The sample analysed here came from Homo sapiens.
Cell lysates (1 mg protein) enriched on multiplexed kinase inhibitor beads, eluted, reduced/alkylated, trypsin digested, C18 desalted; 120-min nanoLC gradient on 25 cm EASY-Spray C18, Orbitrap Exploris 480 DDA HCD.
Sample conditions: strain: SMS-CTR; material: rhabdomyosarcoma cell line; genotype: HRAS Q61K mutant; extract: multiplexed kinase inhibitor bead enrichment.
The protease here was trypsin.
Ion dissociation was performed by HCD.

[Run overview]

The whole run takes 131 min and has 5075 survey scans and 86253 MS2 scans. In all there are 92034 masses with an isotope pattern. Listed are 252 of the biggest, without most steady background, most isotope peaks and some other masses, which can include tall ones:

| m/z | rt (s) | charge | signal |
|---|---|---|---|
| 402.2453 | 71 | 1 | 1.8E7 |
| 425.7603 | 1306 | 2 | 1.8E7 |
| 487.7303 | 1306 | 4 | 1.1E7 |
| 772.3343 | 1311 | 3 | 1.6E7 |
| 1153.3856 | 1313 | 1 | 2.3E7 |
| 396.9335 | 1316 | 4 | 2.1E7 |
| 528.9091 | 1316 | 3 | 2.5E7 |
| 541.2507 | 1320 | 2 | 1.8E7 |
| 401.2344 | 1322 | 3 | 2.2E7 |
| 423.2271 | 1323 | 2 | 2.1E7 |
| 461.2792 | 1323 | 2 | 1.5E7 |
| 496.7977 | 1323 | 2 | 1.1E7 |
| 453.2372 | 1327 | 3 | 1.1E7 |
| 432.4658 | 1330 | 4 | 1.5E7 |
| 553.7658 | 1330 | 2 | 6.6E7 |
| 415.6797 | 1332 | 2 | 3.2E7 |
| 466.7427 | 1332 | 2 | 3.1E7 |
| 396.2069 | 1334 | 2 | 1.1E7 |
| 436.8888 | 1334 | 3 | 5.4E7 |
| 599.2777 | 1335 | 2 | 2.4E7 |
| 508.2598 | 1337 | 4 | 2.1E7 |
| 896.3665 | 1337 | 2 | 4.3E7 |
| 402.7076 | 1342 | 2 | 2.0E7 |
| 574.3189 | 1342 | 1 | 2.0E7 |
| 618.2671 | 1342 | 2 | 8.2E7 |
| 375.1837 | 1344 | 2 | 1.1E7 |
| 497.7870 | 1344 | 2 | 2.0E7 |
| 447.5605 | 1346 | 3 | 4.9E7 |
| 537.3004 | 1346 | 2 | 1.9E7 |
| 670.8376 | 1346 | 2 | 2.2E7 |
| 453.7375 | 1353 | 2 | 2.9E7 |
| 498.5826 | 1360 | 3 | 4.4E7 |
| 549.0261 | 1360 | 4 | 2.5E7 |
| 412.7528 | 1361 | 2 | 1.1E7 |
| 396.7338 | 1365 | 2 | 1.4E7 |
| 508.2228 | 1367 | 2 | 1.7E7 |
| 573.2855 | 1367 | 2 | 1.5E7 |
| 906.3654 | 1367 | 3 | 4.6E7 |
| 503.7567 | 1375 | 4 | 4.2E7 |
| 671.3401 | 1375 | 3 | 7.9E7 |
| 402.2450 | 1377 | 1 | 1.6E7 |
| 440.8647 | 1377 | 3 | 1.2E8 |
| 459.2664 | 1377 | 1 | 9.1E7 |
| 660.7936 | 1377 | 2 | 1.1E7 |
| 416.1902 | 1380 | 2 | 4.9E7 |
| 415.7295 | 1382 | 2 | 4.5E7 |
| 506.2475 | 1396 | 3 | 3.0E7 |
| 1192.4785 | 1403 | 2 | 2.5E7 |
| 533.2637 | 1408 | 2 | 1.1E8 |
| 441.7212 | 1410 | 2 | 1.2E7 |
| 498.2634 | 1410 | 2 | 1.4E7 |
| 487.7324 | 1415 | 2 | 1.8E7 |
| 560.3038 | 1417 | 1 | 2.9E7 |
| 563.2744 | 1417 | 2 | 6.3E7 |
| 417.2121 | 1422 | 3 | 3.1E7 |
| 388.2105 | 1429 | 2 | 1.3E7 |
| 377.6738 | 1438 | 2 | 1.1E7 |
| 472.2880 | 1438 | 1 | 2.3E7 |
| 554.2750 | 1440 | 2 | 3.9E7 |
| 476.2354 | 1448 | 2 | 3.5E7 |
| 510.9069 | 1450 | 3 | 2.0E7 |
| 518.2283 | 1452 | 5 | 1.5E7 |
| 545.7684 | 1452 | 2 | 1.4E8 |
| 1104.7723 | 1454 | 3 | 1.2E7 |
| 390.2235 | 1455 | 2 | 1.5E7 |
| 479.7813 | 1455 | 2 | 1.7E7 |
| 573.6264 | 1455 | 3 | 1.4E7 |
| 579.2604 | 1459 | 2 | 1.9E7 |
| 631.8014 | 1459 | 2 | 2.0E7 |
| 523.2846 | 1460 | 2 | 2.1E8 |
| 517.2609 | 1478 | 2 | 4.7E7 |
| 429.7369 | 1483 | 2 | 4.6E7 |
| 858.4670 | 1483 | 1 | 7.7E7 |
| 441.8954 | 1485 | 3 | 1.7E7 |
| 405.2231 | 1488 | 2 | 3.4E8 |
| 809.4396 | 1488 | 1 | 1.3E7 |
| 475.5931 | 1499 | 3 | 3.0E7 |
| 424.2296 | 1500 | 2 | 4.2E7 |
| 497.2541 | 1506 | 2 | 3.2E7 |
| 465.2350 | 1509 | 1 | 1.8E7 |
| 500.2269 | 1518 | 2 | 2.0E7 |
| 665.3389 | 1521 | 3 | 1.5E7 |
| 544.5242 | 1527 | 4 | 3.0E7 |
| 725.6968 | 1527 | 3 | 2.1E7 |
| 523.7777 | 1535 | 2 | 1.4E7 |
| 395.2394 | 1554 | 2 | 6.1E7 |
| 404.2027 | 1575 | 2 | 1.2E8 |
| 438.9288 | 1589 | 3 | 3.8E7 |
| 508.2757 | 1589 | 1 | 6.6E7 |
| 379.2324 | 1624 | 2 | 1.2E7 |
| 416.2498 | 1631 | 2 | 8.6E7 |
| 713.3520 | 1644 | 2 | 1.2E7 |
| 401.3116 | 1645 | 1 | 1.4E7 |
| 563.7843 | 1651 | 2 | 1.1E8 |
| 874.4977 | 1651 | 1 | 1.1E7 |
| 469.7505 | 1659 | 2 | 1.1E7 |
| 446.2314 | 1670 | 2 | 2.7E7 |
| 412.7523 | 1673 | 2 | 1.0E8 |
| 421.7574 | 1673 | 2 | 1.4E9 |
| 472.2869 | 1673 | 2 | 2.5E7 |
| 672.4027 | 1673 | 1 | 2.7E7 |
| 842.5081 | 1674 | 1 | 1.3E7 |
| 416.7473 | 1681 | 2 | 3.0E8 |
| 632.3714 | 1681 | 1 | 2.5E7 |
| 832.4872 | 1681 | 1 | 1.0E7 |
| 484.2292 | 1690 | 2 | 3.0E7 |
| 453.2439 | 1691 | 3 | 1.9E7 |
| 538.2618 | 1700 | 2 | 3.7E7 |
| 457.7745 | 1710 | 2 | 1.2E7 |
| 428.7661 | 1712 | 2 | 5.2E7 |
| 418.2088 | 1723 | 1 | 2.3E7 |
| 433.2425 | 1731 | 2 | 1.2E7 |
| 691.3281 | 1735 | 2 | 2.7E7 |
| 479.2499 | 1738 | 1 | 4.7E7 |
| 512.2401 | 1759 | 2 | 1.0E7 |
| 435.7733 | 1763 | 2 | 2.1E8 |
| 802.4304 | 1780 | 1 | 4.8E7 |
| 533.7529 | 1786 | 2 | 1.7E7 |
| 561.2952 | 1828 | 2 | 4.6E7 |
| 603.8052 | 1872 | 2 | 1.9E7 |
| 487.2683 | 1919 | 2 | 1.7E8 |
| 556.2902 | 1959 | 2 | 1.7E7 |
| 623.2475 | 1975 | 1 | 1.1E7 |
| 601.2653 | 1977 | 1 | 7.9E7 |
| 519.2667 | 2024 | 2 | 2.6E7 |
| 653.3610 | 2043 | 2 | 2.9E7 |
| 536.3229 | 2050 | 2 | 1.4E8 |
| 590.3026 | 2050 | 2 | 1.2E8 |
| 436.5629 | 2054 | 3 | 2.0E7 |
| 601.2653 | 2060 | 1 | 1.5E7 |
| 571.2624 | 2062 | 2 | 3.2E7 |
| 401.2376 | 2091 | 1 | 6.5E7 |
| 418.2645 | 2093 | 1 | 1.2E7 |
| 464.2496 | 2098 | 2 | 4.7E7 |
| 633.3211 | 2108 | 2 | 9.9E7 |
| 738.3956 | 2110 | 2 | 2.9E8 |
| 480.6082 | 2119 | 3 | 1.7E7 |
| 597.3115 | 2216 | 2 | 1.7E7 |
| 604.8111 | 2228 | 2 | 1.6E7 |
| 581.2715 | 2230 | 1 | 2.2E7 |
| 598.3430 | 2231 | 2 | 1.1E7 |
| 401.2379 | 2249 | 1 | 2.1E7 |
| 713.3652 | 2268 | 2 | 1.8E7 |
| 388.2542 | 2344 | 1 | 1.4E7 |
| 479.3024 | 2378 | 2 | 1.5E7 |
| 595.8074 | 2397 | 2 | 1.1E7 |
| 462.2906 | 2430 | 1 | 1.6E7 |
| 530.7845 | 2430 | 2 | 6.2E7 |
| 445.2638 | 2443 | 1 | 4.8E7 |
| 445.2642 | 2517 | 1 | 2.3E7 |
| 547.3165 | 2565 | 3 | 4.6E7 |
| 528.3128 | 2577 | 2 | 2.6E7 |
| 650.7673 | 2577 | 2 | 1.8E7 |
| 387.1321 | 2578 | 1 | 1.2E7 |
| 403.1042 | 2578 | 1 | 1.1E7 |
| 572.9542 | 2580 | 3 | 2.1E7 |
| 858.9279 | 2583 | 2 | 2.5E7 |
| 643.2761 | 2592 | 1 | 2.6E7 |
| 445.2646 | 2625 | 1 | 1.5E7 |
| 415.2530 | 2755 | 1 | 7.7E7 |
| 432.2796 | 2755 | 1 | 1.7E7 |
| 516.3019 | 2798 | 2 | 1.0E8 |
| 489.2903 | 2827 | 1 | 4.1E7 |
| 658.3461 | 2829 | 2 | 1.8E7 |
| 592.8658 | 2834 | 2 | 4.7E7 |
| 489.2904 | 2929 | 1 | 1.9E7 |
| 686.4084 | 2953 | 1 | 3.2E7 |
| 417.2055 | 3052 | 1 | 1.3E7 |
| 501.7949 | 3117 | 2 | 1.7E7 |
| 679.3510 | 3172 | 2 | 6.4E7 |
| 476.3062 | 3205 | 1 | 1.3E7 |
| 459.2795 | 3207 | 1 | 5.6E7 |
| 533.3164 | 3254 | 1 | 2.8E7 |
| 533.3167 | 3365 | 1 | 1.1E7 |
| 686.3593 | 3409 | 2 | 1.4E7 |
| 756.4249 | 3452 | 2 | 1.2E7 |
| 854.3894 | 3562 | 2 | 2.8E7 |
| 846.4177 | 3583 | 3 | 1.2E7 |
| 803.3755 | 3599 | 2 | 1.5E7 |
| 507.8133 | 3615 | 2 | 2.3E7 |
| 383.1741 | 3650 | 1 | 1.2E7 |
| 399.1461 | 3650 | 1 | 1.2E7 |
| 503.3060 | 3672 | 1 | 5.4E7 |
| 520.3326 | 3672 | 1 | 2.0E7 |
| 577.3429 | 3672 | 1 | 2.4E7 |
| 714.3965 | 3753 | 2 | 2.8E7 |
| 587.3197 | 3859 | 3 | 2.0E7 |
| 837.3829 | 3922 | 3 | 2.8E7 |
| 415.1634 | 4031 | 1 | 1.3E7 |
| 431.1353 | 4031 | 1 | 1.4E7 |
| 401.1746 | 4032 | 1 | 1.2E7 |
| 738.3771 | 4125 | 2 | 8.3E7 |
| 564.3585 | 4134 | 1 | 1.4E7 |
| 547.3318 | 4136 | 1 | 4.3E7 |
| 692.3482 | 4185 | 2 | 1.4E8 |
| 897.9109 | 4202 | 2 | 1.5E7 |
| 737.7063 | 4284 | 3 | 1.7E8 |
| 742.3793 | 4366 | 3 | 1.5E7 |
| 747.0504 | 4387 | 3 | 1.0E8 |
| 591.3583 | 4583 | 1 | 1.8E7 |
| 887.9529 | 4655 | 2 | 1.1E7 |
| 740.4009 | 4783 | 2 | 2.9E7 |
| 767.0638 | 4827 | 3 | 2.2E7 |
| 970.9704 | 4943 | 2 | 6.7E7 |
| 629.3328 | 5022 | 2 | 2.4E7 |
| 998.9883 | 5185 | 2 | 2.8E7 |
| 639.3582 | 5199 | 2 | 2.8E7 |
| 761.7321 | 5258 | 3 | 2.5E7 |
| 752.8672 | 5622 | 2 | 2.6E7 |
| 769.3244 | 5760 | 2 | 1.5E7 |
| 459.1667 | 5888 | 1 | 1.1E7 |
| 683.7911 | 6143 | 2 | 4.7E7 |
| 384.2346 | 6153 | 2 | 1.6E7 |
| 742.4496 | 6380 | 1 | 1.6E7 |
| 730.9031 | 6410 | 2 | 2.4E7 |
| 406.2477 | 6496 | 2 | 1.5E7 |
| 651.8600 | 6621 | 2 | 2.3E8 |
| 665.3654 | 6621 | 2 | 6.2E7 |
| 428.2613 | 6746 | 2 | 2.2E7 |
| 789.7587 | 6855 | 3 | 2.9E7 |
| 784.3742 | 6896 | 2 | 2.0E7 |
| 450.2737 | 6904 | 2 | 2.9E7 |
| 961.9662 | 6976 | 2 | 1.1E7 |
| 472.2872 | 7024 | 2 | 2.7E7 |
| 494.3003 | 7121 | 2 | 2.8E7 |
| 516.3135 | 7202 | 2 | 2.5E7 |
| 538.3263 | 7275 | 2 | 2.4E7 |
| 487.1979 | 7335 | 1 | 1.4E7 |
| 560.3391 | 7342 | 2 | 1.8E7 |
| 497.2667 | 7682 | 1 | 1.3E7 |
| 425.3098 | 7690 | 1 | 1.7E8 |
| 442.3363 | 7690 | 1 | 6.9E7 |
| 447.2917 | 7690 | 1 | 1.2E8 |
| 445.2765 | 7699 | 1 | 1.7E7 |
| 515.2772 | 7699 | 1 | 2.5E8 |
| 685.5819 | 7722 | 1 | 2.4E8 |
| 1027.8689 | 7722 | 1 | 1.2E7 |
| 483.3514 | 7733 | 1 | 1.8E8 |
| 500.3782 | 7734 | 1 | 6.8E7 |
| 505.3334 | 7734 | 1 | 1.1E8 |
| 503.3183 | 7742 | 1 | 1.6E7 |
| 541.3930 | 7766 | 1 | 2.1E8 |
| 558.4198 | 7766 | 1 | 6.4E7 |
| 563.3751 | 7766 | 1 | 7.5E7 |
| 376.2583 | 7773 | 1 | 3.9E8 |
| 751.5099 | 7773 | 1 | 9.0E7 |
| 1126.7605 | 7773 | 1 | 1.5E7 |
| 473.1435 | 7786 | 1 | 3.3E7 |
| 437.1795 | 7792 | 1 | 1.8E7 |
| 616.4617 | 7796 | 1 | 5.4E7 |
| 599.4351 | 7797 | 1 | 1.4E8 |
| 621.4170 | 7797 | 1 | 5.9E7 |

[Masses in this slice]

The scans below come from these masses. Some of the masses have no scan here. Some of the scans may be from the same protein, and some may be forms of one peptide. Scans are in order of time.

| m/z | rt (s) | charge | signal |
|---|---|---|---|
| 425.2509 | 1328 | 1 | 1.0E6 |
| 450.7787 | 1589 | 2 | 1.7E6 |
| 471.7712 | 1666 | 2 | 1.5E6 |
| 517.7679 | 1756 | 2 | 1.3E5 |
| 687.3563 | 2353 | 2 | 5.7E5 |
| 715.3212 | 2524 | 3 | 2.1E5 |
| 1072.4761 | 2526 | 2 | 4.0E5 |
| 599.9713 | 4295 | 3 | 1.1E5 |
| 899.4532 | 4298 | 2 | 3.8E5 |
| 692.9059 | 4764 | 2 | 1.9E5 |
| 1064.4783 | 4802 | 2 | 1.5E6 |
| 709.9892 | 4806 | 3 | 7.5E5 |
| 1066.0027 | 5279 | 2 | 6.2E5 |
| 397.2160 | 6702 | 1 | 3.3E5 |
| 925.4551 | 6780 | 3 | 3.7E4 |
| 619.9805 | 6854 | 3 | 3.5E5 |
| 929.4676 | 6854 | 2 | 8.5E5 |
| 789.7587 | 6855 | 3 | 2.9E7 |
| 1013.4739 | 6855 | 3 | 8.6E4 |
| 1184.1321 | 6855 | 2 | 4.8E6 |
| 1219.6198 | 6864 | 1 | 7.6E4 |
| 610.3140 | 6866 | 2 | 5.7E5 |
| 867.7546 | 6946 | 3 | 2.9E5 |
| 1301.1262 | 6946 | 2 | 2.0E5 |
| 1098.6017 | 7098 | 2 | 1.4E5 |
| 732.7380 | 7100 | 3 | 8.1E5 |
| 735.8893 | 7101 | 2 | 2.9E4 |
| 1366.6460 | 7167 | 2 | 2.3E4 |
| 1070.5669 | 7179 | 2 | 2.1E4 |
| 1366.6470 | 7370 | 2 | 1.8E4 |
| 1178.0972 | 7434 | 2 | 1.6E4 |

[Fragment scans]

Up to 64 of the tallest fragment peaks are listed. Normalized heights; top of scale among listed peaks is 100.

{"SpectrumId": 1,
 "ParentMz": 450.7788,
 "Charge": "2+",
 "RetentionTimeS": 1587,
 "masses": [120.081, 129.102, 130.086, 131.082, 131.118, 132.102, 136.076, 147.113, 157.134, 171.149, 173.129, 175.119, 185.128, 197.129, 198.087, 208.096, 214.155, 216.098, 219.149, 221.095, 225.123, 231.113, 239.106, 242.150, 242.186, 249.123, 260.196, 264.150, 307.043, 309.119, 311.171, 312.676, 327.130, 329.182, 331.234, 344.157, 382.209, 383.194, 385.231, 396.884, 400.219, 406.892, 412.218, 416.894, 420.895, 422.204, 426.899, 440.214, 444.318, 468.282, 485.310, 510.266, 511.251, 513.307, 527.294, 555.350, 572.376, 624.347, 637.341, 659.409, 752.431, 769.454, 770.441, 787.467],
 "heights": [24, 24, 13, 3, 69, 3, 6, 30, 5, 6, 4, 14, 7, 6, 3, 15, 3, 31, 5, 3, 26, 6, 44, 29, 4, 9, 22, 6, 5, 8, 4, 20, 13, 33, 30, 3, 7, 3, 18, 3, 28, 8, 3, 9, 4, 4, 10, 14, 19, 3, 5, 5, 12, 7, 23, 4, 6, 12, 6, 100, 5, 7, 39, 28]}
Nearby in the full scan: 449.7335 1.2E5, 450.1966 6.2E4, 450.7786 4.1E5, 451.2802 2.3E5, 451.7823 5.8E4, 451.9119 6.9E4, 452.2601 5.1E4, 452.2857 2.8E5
First choice: LQSQLALK
ID confidence: 99%
Alternative assignments: none close
Protein: Keratin, type I cytoskeletal 10 (KRT10, P13645) (or a close relative), a common contaminant
Labelled peaks: y1-H2O = 129.102 | y1-NH3 = 130.086 | y1 = 147.113 | internal-LA-CO = 157.134 | internal-LA = 185.128 | internal-QS-H2O = 198.087 | a2 = 214.155 | internal-QS = 216.098 | b2-NH3 = 225.123 | b2 = 242.150 | y2-H2O = 242.186 | y2 = 260.196 | b3-H2O = 311.171 | b3 = 329.182 | y3 = 331.234 | internal-QSQ = 344.157 | y7-H2O++ = 385.231 | internal-SQLA = 400.219 | b4-NH3 = 440.214 | y4 = 444.318 | y5-NH3 = 555.350 | y5 = 572.376 | y6 = 659.409 | y7-H2O = 769.454 | y7-NH3 = 770.441 | y7 = 787.467

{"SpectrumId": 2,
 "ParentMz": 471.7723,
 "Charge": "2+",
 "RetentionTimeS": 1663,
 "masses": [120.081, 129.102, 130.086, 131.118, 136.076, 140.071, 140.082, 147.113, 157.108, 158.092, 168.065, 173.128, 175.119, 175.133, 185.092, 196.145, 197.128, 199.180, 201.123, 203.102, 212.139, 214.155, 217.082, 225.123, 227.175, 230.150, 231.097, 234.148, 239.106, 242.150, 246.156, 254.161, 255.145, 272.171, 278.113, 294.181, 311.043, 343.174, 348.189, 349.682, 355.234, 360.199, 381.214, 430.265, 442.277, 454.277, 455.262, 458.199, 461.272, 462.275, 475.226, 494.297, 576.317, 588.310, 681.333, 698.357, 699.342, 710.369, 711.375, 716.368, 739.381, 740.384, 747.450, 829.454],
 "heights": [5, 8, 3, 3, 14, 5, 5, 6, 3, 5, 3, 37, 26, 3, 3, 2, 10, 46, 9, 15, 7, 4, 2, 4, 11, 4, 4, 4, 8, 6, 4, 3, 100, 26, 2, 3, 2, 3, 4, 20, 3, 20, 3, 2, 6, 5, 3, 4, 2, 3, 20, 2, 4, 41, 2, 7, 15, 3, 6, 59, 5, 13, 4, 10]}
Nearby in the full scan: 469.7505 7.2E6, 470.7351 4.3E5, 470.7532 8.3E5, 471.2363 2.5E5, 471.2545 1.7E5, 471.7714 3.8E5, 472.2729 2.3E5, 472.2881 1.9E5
First choice: LLQIDNAR
ID confidence: 50%
Alternative assignments: ILQIDNAR (50%)
Protein: Keratin, type I cytoskeletal 10 (KRT10, P13645) (or a close relative), a common contaminant
Labelled peaks (top candidate): y1-H2O = 157.108 | y1-NH3 = 158.092 | y1 = 175.119 | a2 = 199.180 | internal-LQ-CO = 214.155 | b2 = 227.175 | internal-LQ = 242.150 | y2 = 246.156 | y3-NH3 = 343.174 | y6-H2O++ = 349.682 | b3 = 355.234 | y3 = 360.199 | y4-NH3 = 458.199 | y4 = 475.226 | y5 = 588.310 | y6-H2O = 698.357 | y6-NH3 = 699.342 | y6 = 716.368 | y7 = 829.454

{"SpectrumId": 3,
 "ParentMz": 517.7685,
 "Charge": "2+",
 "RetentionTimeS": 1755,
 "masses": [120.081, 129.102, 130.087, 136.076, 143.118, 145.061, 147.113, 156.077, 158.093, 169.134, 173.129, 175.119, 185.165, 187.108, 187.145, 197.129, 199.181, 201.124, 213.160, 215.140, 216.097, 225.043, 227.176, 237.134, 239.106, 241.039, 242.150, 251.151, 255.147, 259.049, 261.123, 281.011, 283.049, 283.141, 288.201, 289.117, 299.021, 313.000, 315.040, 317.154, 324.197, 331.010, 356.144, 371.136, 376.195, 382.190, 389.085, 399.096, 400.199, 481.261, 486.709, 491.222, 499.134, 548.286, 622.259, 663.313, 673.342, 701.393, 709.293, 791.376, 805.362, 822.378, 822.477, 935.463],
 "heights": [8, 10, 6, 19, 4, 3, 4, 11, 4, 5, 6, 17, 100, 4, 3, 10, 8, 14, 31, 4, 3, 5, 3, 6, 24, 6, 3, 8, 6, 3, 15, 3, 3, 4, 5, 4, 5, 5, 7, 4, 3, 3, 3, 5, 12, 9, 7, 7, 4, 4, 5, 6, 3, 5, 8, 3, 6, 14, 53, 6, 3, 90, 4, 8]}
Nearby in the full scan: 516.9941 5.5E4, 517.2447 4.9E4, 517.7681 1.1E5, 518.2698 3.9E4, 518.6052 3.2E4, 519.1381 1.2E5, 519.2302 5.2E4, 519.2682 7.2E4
First choice: VILSMDNSR
ID confidence: 99%
Alternative assignments: none close
Protein: Keratin, type II cytoskeletal 2 epidermal (KRT2, P35908) (or a close relative), a common contaminant
Labelled peaks: y1-NH3 = 158.093 | internal-LS-CO = 173.129 | y1 = 175.119 | a2 = 185.165 | internal-IL-CO = 199.181 | internal-LS = 201.124 | b2 = 213.160 | internal-IL = 227.176 | y3 = 376.195 | y4 = 491.222 | y5 = 622.259 | y6 = 709.293 | y7 = 822.378 | y8 = 935.463

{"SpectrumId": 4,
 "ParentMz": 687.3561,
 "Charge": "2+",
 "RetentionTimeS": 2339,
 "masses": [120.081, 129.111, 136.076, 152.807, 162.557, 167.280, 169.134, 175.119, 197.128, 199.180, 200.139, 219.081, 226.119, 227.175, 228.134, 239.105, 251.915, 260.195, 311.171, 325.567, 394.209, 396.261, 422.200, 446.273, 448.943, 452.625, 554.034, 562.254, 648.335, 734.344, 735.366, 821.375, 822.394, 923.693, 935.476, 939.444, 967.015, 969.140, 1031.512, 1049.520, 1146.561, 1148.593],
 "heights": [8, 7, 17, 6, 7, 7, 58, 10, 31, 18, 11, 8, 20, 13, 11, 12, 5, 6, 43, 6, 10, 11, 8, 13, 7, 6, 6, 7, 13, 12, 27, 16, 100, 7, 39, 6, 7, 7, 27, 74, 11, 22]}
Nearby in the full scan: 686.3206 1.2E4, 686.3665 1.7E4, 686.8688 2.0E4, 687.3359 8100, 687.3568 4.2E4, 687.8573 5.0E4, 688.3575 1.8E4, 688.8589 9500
First choice: GAPVNISSSDLTGR
ID confidence: 99%
Alternative assignments: none close
Protein: Casein kinase I isoform delta (CSNK1D, P48730)
Labelled peaks: internal-PV-CO = 169.134 | y1 = 175.119 | internal-PV = 197.128 | internal-NI-CO = 200.139 | b3 = 226.119 | internal-NI = 228.134 | internal-PVN = 311.171 | b5-NH3 = 422.200 | y4 = 446.273 | y6 = 648.335 | y7 = 735.366 | y8 = 822.394 | y9 = 935.476 | y10-H2O = 1031.512 | y10 = 1049.520 | y11 = 1148.593

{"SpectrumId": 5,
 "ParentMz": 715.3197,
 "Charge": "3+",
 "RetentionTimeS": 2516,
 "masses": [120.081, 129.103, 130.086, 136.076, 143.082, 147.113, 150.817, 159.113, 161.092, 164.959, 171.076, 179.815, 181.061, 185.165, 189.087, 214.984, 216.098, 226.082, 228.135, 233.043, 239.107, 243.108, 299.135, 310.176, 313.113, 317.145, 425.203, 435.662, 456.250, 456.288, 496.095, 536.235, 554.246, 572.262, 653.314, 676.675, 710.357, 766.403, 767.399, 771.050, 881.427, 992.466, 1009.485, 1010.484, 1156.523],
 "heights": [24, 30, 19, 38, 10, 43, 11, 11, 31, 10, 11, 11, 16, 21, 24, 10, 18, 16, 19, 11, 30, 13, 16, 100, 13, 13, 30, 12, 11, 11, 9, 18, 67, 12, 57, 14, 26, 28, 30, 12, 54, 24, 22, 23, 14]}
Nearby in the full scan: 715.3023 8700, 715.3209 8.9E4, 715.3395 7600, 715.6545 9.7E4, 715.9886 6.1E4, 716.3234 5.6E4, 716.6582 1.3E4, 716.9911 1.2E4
First choice: TSQNSELNNM(ox)QDLVEDYK
ID confidence: 99%
Alternative assignments: none close
Protein: Keratin, type II cytoskeletal 2 epidermal (KRT2, P35908) (or a close relative), a common contaminant
Labelled peaks: y1-H2O = 129.103 | y1-NH3 = 130.086 | immonium Y = 136.076 | y1 = 147.113 | a2 = 161.092 | b2-H2O = 171.076 | b2 = 189.087 | internal-SQ = 216.098 | internal-LN = 228.135 | internal-QN = 243.108 | b3-H2O = 299.135 | y2 = 310.176 | b3 = 317.145 | y3 = 425.203 | y4-H2O = 536.235 | y4 = 554.246 | y5 = 653.314 | y6 = 766.403 | y7 = 881.427 | y8-NH3 = 992.466 | y8 = 1009.485 | y8 isotope = 1010.484 | y9 = 1156.523

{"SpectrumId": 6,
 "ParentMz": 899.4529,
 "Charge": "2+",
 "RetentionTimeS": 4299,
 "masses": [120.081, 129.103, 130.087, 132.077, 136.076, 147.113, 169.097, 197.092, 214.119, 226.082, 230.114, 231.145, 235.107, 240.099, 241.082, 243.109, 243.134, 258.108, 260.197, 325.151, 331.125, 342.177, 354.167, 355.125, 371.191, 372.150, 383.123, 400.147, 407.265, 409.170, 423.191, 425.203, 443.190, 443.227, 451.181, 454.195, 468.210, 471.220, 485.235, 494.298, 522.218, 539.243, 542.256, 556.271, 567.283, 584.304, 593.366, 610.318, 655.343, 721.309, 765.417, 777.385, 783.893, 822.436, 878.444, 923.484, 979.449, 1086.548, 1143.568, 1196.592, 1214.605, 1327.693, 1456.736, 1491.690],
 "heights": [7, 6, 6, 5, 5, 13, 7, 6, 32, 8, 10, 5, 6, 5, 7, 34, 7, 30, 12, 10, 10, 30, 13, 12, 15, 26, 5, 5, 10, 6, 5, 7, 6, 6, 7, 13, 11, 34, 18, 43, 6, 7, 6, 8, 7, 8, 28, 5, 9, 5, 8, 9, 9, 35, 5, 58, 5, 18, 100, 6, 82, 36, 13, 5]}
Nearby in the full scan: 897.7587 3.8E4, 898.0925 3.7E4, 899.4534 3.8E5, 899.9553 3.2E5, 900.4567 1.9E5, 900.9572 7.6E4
First choice: VNQELAGYTGGDVSFIK
ID confidence: 99%
Alternative assignments: none close
Protein: Sorting and assembly machinery component 50 homolog (SAMM50, Q9Y512)
Labelled peaks: immonium F = 120.081 | y1-H2O = 129.103 | y1-NH3 = 130.087 | immonium Y = 136.076 | y1 = 147.113 | b2-NH3 = 197.092 | b2 = 214.119 | internal-QE-CO = 230.114 | internal-SF = 235.107 | internal-QE-H2O = 240.099 | internal-NQ = 243.109 | internal-EL = 243.134 | internal-QE = 258.108 | y2 = 260.197 | b3-NH3 = 325.151 | internal-TGGD = 331.125 | b3 = 342.177 | internal-QEL = 371.191 | internal-NQE = 372.150 | y3 = 407.265 | a4 = 443.227 | b4-NH3 = 454.195 | b4 = 471.220 | internal-NQEL = 485.235 | y4 = 494.298 | b5-NH3 = 567.283 | b5 = 584.304 | y5 = 593.366 | b6 = 655.343 | y7 = 765.417 | y15-H2O++ = 783.893 | y8 = 822.436 | y9 = 923.484 | y10 = 1086.548 | y11 = 1143.568 | y12-H2O = 1196.592 | y12 = 1214.605 | y13 = 1327.693 | y14 = 1456.736

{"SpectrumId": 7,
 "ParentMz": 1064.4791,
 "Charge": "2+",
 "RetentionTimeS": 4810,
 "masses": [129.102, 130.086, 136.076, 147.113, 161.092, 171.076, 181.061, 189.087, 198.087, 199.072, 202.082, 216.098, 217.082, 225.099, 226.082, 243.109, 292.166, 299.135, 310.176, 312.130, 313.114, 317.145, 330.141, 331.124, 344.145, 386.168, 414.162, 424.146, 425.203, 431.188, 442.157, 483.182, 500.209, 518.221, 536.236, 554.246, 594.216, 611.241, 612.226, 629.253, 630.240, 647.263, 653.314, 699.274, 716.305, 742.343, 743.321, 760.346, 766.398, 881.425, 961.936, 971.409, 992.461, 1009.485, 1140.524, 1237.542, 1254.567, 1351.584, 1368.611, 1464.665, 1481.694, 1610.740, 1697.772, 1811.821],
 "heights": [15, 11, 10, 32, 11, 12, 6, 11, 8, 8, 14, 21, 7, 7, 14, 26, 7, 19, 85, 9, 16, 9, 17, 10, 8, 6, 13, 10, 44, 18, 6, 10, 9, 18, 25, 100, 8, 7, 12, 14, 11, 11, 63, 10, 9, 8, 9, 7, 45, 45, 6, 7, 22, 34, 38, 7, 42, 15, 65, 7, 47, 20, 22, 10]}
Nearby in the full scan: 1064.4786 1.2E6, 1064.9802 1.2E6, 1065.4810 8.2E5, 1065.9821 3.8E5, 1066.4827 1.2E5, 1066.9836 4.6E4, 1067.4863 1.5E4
Compared with scan 5, this peptide measures about 15.99 Da lighter. The peaks in common include scan 5's y1, y2, y3, y4, y5, y6, y7 and y8. Moved by the same mass: scan 5's y9 to 1140.524.
First choice: TSQNSELNNMQDLVEDYK
ID confidence: 99%
Alternative assignments: none close
Protein: Keratin, type II cytoskeletal 2 epidermal (KRT2, P35908) (or a close relative), a common contaminant
Labelled peaks: y1-H2O = 129.102 | y1-NH3 = 130.086 | immonium Y = 136.076 | y1 = 147.113 | a2 = 161.092 | b2-H2O = 171.076 | b2 = 189.087 | internal-SQ-H2O = 198.087 | internal-SE-H2O = 199.072 | internal-NS = 202.082 | internal-SQ = 216.098 | internal-SE = 217.082 | internal-QN = 243.109 | y2-H2O = 292.166 | b3-H2O = 299.135 | y2 = 310.176 | internal-SQN-H2O = 312.130 | internal-NSE-H2O = 313.114 | b3 = 317.145 | internal-SQN = 330.141 | internal-NSE = 331.124 | internal-VED = 344.145 | b4-NH3 = 414.162 | y3 = 425.203 | b4 = 431.188 | b5-H2O = 500.209 | b5 = 518.221 | y4-H2O = 536.236 | y4 = 554.246 | b6-H2O = 629.253 | b6-NH3 = 630.240 | b6 = 647.263 | y5 = 653.314 | b7-H2O = 742.343 | b7-NH3 = 743.321 | b7 = 760.346 | y6 = 766.398 | y7 = 881.425 | b9-NH3 = 971.409 | y8-NH3 = 992.461 | y8 = 1009.485 | y9 = 1140.524 | y10-NH3 = 1237.542 | y10 = 1254.567 | y11-NH3 = 1351.584 | y11 = 1368.611 | y12-NH3 = 1464.665 | y12 = 1481.694 | y13 = 1610.740 | y14 = 1697.772 | y15 = 1811.821

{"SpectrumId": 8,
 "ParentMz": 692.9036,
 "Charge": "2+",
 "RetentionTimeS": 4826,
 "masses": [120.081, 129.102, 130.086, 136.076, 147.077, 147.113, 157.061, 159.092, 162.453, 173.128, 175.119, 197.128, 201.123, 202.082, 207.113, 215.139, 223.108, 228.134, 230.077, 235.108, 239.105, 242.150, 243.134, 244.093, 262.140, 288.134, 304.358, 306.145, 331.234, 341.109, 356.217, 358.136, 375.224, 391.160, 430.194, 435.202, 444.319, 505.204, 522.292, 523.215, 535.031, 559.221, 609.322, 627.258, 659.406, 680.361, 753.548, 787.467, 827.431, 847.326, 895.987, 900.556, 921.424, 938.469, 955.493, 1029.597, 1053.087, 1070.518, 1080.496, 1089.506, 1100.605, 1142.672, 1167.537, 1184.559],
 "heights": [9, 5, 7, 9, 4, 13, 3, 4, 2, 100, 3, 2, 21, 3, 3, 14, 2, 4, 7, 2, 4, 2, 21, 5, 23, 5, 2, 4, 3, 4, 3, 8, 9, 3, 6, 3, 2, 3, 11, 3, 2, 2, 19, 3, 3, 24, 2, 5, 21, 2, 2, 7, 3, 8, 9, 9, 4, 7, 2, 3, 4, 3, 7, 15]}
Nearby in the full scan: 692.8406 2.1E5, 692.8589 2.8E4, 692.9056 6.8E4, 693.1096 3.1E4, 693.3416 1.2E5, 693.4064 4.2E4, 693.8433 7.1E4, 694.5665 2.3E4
Against scan 1, this peptide measures about 484.25 Da heavier. Recurring here: scan 1's y1, y3, y4, y6 and y7.
First choice: LEIELQSQLALK
ID confidence: 99%
Alternative assignments: none close
Protein: Keratin, type I cytoskeletal 10 (KRT10, P13645) (or a close relative), a common contaminant
Labelled peaks: y1-H2O = 129.102 | y1-NH3 = 130.086 | y1 = 147.113 | a2 = 215.139 | b2 = 243.134 | y3 = 331.234 | b3 = 356.217 | y4 = 444.319 | y6 = 659.406 | y7 = 787.467 | y8 = 900.556 | y9 = 1029.597 | y10 = 1142.672

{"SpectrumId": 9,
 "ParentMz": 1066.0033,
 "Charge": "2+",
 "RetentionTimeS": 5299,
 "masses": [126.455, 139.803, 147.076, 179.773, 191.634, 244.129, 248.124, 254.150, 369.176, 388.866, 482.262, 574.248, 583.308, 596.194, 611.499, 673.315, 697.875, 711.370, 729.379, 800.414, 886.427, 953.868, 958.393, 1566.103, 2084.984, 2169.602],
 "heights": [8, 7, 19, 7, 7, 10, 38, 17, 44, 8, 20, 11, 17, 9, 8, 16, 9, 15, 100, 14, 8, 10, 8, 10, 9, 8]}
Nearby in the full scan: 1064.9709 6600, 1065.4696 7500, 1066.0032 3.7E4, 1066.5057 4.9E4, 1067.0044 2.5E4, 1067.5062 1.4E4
First choice: NVSTGDVNVEMNAAPGVDLTQ
ID confidence: 90%
Alternative assignments: none close
Protein: Keratin, type I cytoskeletal 10 (KRT10, P13645) (or a close relative), a common contaminant
Labelled peaks: y1 = 147.076 | y2 = 248.124 | internal-PGV = 254.150 | internal-PGVD = 369.176 | internal-PGVDL = 482.262 | b6 = 574.248 | internal-PGVDLT = 583.308 | b7 = 673.315 | y7-H2O = 711.370 | y7 = 729.379 | y8 = 800.414 | b9 = 886.427

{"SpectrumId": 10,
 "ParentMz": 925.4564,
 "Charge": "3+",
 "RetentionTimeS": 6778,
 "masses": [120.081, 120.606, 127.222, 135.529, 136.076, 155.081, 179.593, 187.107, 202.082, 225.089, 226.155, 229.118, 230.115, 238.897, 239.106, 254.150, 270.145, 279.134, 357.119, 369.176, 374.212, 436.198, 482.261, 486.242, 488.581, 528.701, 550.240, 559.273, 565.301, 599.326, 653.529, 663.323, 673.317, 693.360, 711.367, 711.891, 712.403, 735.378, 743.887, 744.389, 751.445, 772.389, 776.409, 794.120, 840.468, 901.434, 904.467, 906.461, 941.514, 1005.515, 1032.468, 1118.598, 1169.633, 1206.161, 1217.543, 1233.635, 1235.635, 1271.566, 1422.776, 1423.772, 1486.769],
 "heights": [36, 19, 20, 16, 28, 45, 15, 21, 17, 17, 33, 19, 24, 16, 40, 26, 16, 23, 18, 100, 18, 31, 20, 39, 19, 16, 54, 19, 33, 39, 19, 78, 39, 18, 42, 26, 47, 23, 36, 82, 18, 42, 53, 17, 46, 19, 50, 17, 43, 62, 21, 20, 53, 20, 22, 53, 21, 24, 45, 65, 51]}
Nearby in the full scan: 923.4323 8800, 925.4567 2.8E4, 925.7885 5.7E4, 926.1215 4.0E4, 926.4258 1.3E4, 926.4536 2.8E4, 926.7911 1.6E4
First choice: VSTGDVNVEMNAAPGVDLTQLLNNM(ox)R
ID confidence: 99%
Alternative assignments: none close
Protein: Keratin, type I cytoskeletal 10 (KRT10, P13645) (or a close relative), a common contaminant
Labelled peaks: b2 = 187.107 | internal-PGV = 254.150 | b3-H2O = 270.145 | internal-PGVD = 369.176 | y3 = 436.198 | internal-PGVDL = 482.261 | y4-CH4SO = 486.242 | y4 = 550.240 | b6 = 559.273 | y5-CH4SO = 599.326 | y5 = 663.323 | b7 = 673.317 | y13-CH4SO++ = 711.891 | y13-NH3++ = 735.378 | y13++ = 743.887 | a8 = 744.389 | b8 = 772.389 | y6 = 776.409 | y7-CH4SO = 840.468 | b9 = 901.434 | y7 = 904.467 | y8-CH4SO = 941.514 | y8 = 1005.515 | b10 = 1032.468 | y9 = 1118.598 | y10-CH4SO = 1169.633 | b12 = 1217.543 | y10 = 1233.635 | b13-NH3 = 1271.566 | y13-CH4SO = 1422.776 | y13-CH4SO isotope = 1423.772 | y13 = 1486.769

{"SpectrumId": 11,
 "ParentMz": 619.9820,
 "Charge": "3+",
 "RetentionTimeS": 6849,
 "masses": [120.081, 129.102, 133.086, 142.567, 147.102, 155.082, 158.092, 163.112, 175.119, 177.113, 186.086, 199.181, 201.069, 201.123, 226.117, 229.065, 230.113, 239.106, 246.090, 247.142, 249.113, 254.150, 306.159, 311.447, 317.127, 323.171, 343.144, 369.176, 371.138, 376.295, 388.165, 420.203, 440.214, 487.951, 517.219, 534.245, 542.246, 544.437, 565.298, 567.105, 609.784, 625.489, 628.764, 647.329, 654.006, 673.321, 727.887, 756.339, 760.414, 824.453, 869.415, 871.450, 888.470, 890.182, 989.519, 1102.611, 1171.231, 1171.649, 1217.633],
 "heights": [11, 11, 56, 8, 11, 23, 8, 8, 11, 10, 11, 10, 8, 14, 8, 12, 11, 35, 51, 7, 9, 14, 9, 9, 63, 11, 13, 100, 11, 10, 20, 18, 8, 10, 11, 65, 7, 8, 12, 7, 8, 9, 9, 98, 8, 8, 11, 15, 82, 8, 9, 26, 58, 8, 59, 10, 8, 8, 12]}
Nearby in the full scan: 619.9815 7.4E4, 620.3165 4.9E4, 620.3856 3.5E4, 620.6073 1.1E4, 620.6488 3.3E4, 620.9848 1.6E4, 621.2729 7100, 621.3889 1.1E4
First choice: MNAAPGVDLTQLLNNMR
ID confidence: 99%
Alternative assignments: none close
Protein: Keratin, type I cytoskeletal 10 (KRT10, P13645) (or a close relative), a common contaminant
Labelled peaks: internal-PG = 155.082 | y1-NH3 = 158.092 | y1 = 175.119 | internal-NA = 186.086 | internal-APG = 226.117 | b2-NH3 = 229.065 | internal-TQ = 230.113 | b2 = 246.090 | internal-PGV = 254.150 | y2 = 306.159 | b3 = 317.127 | internal-PGVD = 369.176 | b4-NH3 = 371.138 | b4 = 388.165 | y3 = 420.203 | y4-NH3 = 517.219 | y4 = 534.245 | b6 = 542.246 | y5 = 647.329 | b8 = 756.339 | y6 = 760.414 | b9 = 869.415 | y7-NH3 = 871.450 | y7 = 888.470 | y8 = 989.519 | y9 = 1102.611 | y10 = 1217.633

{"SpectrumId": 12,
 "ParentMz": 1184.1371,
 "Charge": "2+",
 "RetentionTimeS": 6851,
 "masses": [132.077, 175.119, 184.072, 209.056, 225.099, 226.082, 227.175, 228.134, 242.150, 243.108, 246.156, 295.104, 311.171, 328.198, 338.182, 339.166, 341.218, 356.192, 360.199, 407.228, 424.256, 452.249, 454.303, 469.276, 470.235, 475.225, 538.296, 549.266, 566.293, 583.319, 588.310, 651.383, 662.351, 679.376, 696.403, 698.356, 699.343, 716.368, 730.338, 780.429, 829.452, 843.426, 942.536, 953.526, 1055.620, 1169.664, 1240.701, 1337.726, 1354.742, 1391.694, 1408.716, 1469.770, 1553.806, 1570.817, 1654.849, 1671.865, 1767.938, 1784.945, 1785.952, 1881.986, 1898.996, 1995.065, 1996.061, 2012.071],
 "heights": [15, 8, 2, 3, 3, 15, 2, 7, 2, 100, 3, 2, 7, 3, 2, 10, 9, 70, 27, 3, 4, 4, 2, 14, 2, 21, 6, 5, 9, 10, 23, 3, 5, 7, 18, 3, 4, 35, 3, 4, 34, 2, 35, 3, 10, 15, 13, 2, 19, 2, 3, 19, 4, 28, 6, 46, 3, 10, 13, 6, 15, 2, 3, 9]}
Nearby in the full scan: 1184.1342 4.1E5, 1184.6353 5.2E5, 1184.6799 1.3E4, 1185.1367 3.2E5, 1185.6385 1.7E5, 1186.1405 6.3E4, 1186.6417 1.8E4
First choice: NQILNLTTDNANILLQIDNAR
ID confidence: 99%
Alternative assignments: none close
Protein: Keratin, type I cytoskeletal 10 (KRT10, P13645) (or a close relative), a common contaminant
Labelled peaks: y1 = 175.119 | b2-H2O = 225.099 | b2-NH3 = 226.082 | internal-IL = 227.175 | internal-LN = 228.134 | internal-QI = 242.150 | b2 = 243.108 | y2 = 246.156 | a3 = 328.198 | b3-H2O = 338.182 | b3-NH3 = 339.166 | internal-ILN = 341.218 | b3 = 356.192 | y3 = 360.199 | b4-NH3 = 452.249 | internal-ILNL = 454.303 | b4 = 469.276 | y4 = 475.225 | b5-NH3 = 566.293 | b5 = 583.319 | y5 = 588.310 | b6-NH3 = 679.376 | b6 = 696.403 | y6-H2O = 698.356 | y6-NH3 = 699.343 | y6 = 716.368 | b7-NH3 = 780.429 | y7 = 829.452 | y8 = 942.536 | y9 = 1055.620 | y10 = 1169.664 | y11 = 1240.701 | y12-NH3 = 1337.726 | y12 = 1354.742 | b13-NH3 = 1408.716 | y13 = 1469.770 | y14 = 1570.817 | y15-NH3 = 1654.849 | y15 = 1671.865 | y16 = 1784.945 | y16 isotope = 1785.952 | y17 = 1898.996 | y18-NH3 = 1995.065 | y18-NH3 isotope = 1996.061 | y18 = 2012.071

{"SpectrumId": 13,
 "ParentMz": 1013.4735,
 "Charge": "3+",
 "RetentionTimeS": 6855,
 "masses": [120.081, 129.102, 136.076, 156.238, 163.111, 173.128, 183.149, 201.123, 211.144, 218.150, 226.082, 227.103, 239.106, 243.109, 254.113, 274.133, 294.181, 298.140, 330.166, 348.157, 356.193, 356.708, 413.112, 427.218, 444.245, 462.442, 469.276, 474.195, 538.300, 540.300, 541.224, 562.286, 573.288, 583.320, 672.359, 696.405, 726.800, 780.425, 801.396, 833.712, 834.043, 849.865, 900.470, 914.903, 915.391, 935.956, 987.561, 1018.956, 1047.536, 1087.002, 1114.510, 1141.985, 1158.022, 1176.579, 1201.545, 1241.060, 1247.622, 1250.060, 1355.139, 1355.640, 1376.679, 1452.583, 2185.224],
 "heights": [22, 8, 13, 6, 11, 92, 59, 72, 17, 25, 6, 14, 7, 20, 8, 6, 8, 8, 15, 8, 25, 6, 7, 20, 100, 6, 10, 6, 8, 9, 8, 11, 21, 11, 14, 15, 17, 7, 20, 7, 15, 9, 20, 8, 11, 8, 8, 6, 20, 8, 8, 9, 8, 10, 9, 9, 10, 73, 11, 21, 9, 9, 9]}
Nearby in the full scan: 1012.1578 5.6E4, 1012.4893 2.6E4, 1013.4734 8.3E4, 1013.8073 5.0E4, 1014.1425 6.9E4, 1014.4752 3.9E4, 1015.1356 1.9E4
First choice: SLEPLPSSGPDFGGLGEEAEFVEVEPEAK plus a sodium ion in place of a proton (+21.982 Da), site not determined
ID confidence: 90%
Alternative assignments: none close
Protein: Sorting and assembly machinery component 50 homolog (SAMM50, Q9Y512)
Labelled peaks: immonium F = 120.081 | y1-H2O = 129.102 | a2 = 173.128 | internal-PL-CO = 183.149 | b2 = 201.123 | internal-PL = 211.144 | y2 = 218.150 | internal-EP = 227.103 | internal-PEA = 298.140 | b3 = 330.166 | internal-AEF = 348.157 | b4 = 427.218 | y4 = 444.245 | b5 = 540.300 | y5 = 573.288 | y6 = 672.359 | y7 = 801.396 | y8 = 900.470 | y9 = 1047.536 | y21++ = 1114.510 | y22++ = 1158.022 | y10 = 1176.579 | y23++ = 1201.545 | y24-H2O++ = 1241.060 | y11 = 1247.622 | y24++ = 1250.060 | y26++ = 1355.139 | y26++ isotope = 1355.640 | y12 = 1376.679

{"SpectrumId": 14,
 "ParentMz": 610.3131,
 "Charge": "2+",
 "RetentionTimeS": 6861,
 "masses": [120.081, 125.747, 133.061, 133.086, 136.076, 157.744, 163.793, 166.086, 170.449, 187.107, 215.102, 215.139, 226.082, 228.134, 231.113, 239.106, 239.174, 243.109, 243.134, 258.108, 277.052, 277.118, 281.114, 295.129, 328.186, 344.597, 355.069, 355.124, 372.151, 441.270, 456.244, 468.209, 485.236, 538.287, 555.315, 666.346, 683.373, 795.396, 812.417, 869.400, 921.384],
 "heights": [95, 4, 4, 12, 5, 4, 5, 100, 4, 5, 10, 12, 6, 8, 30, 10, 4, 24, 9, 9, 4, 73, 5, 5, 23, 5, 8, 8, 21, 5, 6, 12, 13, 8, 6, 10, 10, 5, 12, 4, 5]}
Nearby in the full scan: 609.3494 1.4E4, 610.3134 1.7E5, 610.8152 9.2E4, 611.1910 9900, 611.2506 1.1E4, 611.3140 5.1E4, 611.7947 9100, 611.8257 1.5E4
First choice: VDLLNQEIEF
ID confidence: 99%
Alternative assignments: none close
Protein: Keratin, type II cytoskeletal 2 epidermal (KRT2, P35908) (or a close relative), a common contaminant
Labelled peaks: immonium F = 120.081 | y1 = 166.086 | a2 = 187.107 | b2 = 215.102 | internal-EI-CO = 215.139 | internal-LN = 228.134 | internal-NQ = 243.109 | internal-EI = 243.134 | internal-QE = 258.108 | y2-H2O = 277.118 | y2 = 295.129 | b3 = 328.186 | internal-NQE = 372.151 | b4 = 441.270 | internal-DLLN = 456.244 | internal-LNQE = 485.236 | b5-NH3 = 538.287 | b5 = 555.315 | b6-NH3 = 666.346 | b6 = 683.373 | b7 = 812.417

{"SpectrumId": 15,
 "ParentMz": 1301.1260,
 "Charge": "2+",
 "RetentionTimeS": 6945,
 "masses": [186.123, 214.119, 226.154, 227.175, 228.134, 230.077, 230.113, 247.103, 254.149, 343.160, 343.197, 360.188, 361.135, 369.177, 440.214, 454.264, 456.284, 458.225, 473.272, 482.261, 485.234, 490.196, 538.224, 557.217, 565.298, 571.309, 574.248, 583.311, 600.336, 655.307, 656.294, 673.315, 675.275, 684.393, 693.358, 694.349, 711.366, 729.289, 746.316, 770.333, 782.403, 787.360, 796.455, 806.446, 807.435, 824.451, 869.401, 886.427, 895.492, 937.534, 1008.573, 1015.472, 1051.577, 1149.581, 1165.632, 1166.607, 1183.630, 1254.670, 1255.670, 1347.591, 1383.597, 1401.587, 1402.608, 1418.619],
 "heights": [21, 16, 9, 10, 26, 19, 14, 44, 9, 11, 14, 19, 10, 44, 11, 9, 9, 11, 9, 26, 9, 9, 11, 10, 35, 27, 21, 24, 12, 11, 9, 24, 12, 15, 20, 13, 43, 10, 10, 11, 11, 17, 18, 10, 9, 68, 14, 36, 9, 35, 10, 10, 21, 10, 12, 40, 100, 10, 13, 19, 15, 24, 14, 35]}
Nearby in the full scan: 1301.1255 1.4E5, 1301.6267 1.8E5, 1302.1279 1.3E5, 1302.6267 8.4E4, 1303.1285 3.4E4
Relative to scan 9, the neutral mass is about 470.25 Da heavier. Shared peaks include scan 9's b6, b7 and b9.
First choice: NVSTGDVNVEM(ox)NAAPGVDLTQLLNN
ID confidence: 90%
Alternative assignments: none close
Protein: Keratin, type I cytoskeletal 10 (KRT10, P13645) (or a close relative), a common contaminant
Labelled peaks: a2 = 186.123 | b2 = 214.119 | internal-LL = 227.175 | internal-LN = 228.134 | y2-NH3 = 230.077 | internal-TQ = 230.113 | y2 = 247.103 | internal-PGV = 254.149 | y3-NH3 = 343.160 | internal-LTQ = 343.197 | y3 = 360.188 | internal-STGD = 361.135 | internal-PGVD = 369.177 | internal-LTQL = 456.284 | internal-DLTQ = 458.225 | y4 = 473.272 | internal-PGVDL = 482.261 | internal-NVEM(ox) = 490.196 | b6-NH3 = 557.217 | b6 = 574.248 | internal-PGVDLT = 583.311 | b7-H2O = 655.307 | b7-NH3 = 656.294 | b7 = 673.315 | b8-NH3 = 770.333 | b8 = 787.360 | b9-NH3 = 869.401 | b9 = 886.427 | b10 = 1015.472 | y11-H2O = 1165.632 | y11-NH3 = 1166.607 | y11 = 1183.630 | y12 = 1254.670 | y12 isotope = 1255.670 | b13 = 1347.591 | b14-NH3 = 1401.587 | b14 = 1418.619

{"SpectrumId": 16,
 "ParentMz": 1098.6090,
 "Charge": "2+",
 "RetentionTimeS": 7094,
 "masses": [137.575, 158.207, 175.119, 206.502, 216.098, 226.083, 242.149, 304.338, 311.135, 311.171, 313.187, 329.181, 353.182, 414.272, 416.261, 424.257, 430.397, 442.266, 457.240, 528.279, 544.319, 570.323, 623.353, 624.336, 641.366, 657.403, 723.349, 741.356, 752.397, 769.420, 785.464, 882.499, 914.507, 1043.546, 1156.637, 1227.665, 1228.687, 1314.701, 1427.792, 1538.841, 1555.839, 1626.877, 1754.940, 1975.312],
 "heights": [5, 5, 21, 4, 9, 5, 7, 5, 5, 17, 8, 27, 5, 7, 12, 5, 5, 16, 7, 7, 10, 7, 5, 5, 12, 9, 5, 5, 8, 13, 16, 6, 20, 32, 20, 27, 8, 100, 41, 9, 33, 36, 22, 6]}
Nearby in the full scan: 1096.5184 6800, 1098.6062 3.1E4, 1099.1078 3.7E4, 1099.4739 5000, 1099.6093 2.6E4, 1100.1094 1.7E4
First choice: LSQIQAQISALEEQLQQIR
ID confidence: 99%
Alternative assignments: none close
Protein: Keratin, type I cytoskeletal 10 (KRT10, P13645) (or a close relative), a common contaminant
Labelled peaks: y1 = 175.119 | internal-SQ = 216.098 | internal-QI = 242.149 | b3-H2O = 311.171 | internal-IQA = 313.187 | b3 = 329.181 | a4 = 414.272 | y3 = 416.261 | b4-H2O = 424.257 | b4 = 442.266 | internal-SQIQ = 457.240 | y4 = 544.319 | b5 = 570.323 | b6-H2O = 623.353 | b6-NH3 = 624.336 | b6 = 641.366 | y5 = 657.403 | b7-NH3 = 752.397 | b7 = 769.420 | y6 = 785.464 | b8 = 882.499 | y7 = 914.507 | y8 = 1043.546 | y9 = 1156.637 | y10 = 1227.665 | y11 = 1314.701 | y12 = 1427.792 | y13 = 1555.839 | y14 = 1626.877 | y15 = 1754.940

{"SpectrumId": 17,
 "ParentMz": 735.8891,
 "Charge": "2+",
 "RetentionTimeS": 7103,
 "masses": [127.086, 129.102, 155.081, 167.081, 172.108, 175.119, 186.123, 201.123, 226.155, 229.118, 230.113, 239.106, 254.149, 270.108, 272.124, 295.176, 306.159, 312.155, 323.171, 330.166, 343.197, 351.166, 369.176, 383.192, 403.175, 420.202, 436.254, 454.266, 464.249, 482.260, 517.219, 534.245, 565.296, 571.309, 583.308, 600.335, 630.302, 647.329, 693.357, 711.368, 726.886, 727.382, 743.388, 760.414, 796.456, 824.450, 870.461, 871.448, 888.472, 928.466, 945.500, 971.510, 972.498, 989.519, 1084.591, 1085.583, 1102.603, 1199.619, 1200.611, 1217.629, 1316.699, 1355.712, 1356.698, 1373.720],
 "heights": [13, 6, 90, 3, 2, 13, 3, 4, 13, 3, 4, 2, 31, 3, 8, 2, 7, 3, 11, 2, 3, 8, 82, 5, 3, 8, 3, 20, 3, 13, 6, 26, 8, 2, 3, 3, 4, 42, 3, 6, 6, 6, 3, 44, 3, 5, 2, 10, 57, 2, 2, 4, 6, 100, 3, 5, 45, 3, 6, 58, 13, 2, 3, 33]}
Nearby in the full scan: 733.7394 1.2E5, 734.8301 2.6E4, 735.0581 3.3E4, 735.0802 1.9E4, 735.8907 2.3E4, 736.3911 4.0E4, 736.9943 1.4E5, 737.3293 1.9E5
Against scan 11, this peptide measures about 387.16 Da lighter. Shared peaks include scan 11's y3, y4, y5, y6, y7, y8, y9 and y10. Moved by the same mass: that scan's b6 to 155.081 (b2 here), b8 to 369.176 (b4 here), b9 to 482.260 (b5 here).
First choice: PGVDLTQLLNNMR
ID confidence: 99%
Alternative assignments: none close
Protein: Keratin, type I cytoskeletal 10 (KRT10, P13645) (or a close relative), a common contaminant
Labelled peaks: a2 = 127.086 | b2 = 155.081 | y1 = 175.119 | internal-DL-CO = 201.123 | a3 = 226.155 | internal-DL = 229.118 | internal-TQ = 230.113 | b3 = 254.149 | internal-GVD = 272.124 | y2 = 306.159 | internal-DLT-H2O = 312.155 | internal-DLT = 330.166 | internal-LTQ = 343.197 | b4-H2O = 351.166 | b4 = 369.176 | y3-NH3 = 403.175 | y3 = 420.202 | a5 = 454.266 | b5-H2O = 464.249 | b5 = 482.260 | y4-NH3 = 517.219 | y4 = 534.245 | b6-H2O = 565.296 | b6 = 583.308 | y5-NH3 = 630.302 | y5 = 647.329 | b7-H2O = 693.357 | b7 = 711.368 | precursor-H2O++ = 726.886 | precursor-NH3++ = 727.382 | y6-NH3 = 743.388 | y6 = 760.414 | a8 = 796.456 | b8 = 824.450 | y7-NH3 = 871.448 | y7 = 888.472 | y8-H2O = 971.510 | y8-NH3 = 972.498 | y8 = 989.519 | y9-H2O = 1084.591 | y9-NH3 = 1085.583 | y9 = 1102.603 | y10-H2O = 1199.619 | y10-NH3 = 1200.611 | y10 = 1217.629 | y11 = 1316.699 | y12-H2O = 1355.712 | y12-NH3 = 1356.698 | y12 = 1373.720

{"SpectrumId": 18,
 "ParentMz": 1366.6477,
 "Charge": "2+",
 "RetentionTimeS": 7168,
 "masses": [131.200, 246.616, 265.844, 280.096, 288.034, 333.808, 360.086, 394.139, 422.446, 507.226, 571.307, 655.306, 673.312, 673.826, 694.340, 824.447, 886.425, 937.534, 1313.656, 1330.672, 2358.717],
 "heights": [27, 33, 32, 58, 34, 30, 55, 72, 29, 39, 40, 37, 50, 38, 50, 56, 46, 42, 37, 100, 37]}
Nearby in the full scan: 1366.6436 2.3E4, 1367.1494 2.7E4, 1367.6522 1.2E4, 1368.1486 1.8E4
Compared with scan 9, the neutral mass is about 601.29 Da heavier. The peaks in common include that scan's b7 and b9. Shifted by that mass: scan 9's y7 to 1330.672 (y12 here).
First choice: NVSTGDVNVEMNAAPGVDLTQLLNNM(ox)
ID confidence: 60%
Alternative assignments: none close
Protein: Keratin, type I cytoskeletal 10 (KRT10, P13645) (or a close relative), a common contaminant, if the peptide is right
Labelled peaks: y2 = 280.096 | y3 = 394.139 | y4 = 507.226 | b7-H2O = 655.306 | b7 = 673.312 | b9 = 886.425 | y12-NH3 = 1313.656 | y12 = 1330.672

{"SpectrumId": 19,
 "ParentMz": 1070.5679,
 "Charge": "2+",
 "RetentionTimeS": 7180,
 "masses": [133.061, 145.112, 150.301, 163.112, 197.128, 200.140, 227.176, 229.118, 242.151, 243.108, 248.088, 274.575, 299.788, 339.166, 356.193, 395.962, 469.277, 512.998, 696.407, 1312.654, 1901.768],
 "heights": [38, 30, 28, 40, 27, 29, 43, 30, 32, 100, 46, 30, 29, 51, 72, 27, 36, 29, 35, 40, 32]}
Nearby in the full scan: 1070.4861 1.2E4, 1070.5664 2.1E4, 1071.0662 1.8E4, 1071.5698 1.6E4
Relative to scan 12, this peptide measures about 227.14 Da lighter. Shared peaks include scan 12's b2, b3, b4 and b6. Moved by the same mass: scan 12's y3 to 133.061 (y1 here), y4 to 248.088 (y2 here).
First choice: NQILNLTTDNANILLQIDN
ID confidence: 90%
Alternative assignments: none close
Protein: Keratin, type I cytoskeletal 10 (KRT10, P13645) (or a close relative), a common contaminant
Labelled peaks: y1 = 133.061 | internal-IL = 227.176 | internal-ID = 229.118 | internal-QI = 242.151 | b2 = 243.108 | y2 = 248.088 | b3-NH3 = 339.166 | b3 = 356.193 | b4 = 469.277 | b6 = 696.407 | b12 = 1312.654

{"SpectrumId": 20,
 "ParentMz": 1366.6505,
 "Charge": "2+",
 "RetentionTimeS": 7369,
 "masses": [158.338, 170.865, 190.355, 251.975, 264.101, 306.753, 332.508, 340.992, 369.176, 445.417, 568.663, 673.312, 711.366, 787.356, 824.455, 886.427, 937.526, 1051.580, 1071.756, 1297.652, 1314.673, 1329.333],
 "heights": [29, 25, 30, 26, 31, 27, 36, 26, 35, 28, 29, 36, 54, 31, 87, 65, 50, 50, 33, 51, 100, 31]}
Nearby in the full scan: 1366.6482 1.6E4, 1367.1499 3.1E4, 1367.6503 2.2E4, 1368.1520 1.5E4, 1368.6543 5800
Compared with scan 15, the neutral mass is about 131.05 Da heavier. The peaks in common include scan 15's b7, b8 and b9. Moved by the same mass: that scan's y11 to 1314.673 (y12 here).
First choice: NVSTGDVNVEM(ox)NAAPGVDLTQLLNNM
ID confidence: 60%
Alternative assignments: none close
Protein: Keratin, type I cytoskeletal 10 (KRT10, P13645) (or a close relative), a common contaminant, if the peptide is right
Labelled peaks: y2 = 264.101 | internal-PGVD = 369.176 | b7 = 673.312 | b8 = 787.356 | b9 = 886.427 | y12-NH3 = 1297.652 | y12 = 1314.673

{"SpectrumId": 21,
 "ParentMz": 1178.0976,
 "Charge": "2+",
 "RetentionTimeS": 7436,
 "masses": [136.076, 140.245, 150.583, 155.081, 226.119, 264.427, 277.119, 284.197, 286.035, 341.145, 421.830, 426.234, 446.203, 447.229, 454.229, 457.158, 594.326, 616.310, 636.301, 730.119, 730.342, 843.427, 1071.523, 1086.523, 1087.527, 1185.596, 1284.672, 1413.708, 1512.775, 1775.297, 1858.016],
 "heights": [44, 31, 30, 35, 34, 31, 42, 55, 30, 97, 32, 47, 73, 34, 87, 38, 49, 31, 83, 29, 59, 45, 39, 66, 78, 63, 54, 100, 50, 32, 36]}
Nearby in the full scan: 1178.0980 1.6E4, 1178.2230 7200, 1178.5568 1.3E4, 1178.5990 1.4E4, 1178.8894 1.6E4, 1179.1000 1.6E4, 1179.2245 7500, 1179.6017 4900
First choice: DPAGIFELVEVVGNGTYGQVYK
ID confidence: 90%
Alternative assignments: none close
Protein: Mitogen-activated protein kinase kinase kinase kinase 4 (MAP4K4, O95819) (or a close relative)
Labelled peaks: immonium Y = 136.076 | internal-PAG = 226.119 | internal-FE = 277.119 | b4 = 341.145 | a5 = 426.234 | b5 = 454.229 | y5 = 594.326 | b7 = 730.342 | b8 = 843.427 | b10 = 1071.523 | y10 = 1086.523 | y10 isotope = 1087.527 | y11 = 1185.596 | y12 = 1284.672 | y13 = 1413.708 | y14 = 1512.775

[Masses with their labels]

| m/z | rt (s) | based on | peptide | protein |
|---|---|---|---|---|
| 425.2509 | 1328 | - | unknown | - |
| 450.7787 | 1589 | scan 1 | LQSQLALK | KRT10 (or a close relative), a contaminant |
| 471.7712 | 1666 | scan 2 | LLQIDNAR (I or L uncertain) | KRT10 (or a close relative), a contaminant |
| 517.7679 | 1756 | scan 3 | VILSMDNSR | KRT2 (or a close relative), a contaminant |
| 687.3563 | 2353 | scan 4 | GAPVNISSSDLTGR | CSNK1D |
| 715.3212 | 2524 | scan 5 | TSQNSELNNM(ox)QDLVEDYK | KRT2 (or a close relative), a contaminant |
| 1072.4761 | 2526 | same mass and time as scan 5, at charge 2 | TSQNSELNNM(ox)QDLVEDYK | KRT2 (or a close relative), a contaminant |
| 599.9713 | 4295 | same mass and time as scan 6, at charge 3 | VNQELAGYTGGDVSFIK | SAMM50 |
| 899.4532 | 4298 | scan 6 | VNQELAGYTGGDVSFIK | SAMM50 |
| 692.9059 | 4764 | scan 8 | LEIELQSQLALK | KRT10 (or a close relative), a contaminant |
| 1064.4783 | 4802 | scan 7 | TSQNSELNNMQDLVEDYK | KRT2 (or a close relative), a contaminant |
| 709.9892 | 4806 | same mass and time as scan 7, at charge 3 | TSQNSELNNMQDLVEDYK | KRT2 (or a close relative), a contaminant |
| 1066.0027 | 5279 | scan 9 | NVSTGDVNVEMNAAPGVDLTQ | KRT10 (or a close relative), a contaminant |
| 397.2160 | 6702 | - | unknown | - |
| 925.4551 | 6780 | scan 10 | VSTGDVNVEMNAAPGVDLTQLLNNM(ox)R | KRT10 (or a close relative), a contaminant |
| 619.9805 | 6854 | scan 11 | MNAAPGVDLTQLLNNMR | KRT10 (or a close relative), a contaminant |
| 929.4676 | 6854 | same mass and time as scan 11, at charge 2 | MNAAPGVDLTQLLNNMR | KRT10 (or a close relative), a contaminant |
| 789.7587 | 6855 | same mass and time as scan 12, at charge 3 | NQILNLTTDNANILLQIDNAR | KRT10 (or a close relative), a contaminant |
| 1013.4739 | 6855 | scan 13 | SLEPLPSSGPDFGGLGEEAEFVEVEPEAK plus a sodium ion in place of a proton (+21.982 Da), site not determined | SAMM50 |
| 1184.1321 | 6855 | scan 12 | NQILNLTTDNANILLQIDNAR | KRT10 (or a close relative), a contaminant |
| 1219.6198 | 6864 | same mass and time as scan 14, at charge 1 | VDLLNQEIEF | KRT2 (or a close relative), a contaminant |
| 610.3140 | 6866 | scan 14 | VDLLNQEIEF | KRT2 (or a close relative), a contaminant |
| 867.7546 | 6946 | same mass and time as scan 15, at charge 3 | NVSTGDVNVEM(ox)NAAPGVDLTQLLNN | KRT10 (or a close relative), a contaminant |
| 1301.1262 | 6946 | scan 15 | NVSTGDVNVEM(ox)NAAPGVDLTQLLNN | KRT10 (or a close relative), a contaminant |
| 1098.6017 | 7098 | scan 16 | LSQIQAQISALEEQLQQIR | KRT10 (or a close relative), a contaminant |
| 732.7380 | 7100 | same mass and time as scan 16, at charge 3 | LSQIQAQISALEEQLQQIR | KRT10 (or a close relative), a contaminant |
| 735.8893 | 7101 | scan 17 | PGVDLTQLLNNMR | KRT10 (or a close relative), a contaminant |
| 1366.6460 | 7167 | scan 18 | NVSTGDVNVEMNAAPGVDLTQLLNNM(ox) (uncertain) | KRT10 (or a close relative), a contaminant, if the peptide is right |
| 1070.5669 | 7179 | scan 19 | NQILNLTTDNANILLQIDN | KRT10 (or a close relative), a contaminant |
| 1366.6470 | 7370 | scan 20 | NVSTGDVNVEM(ox)NAAPGVDLTQLLNNM (uncertain) | KRT10 (or a close relative), a contaminant, if the peptide is right |
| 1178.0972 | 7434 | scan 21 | DPAGIFELVEVVGNGTYGQVYK | MAP4K4 (or a close relative) |

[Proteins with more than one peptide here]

- Scans 1, 2, 8, 9, 10, 11, 12, 15, 16, 17 and 19: 11 peptides of Keratin, type I cytoskeletal 10 (KRT10, P13645), a common contaminant. These scans cover residues 208-228, 296-322, 375-386 and 404-422 of its 584 residues. 1 of the peptides could also come from a close relative. Scans 18 and 20 may belong here too.
- Scans 3, 5, 7 and 14: 3 peptides of Keratin, type II cytoskeletal 2 epidermal (KRT2, P35908), a common contaminant. These scans cover residues 248-265, 303-312 and 333-341 of its 639 residues.
- Scans 6 and 13: 2 peptides of Sorting and assembly machinery component 50 homolog (SAMM50, Q9Y512). These scans cover residues 8-36 and 281-297 of its 469 residues.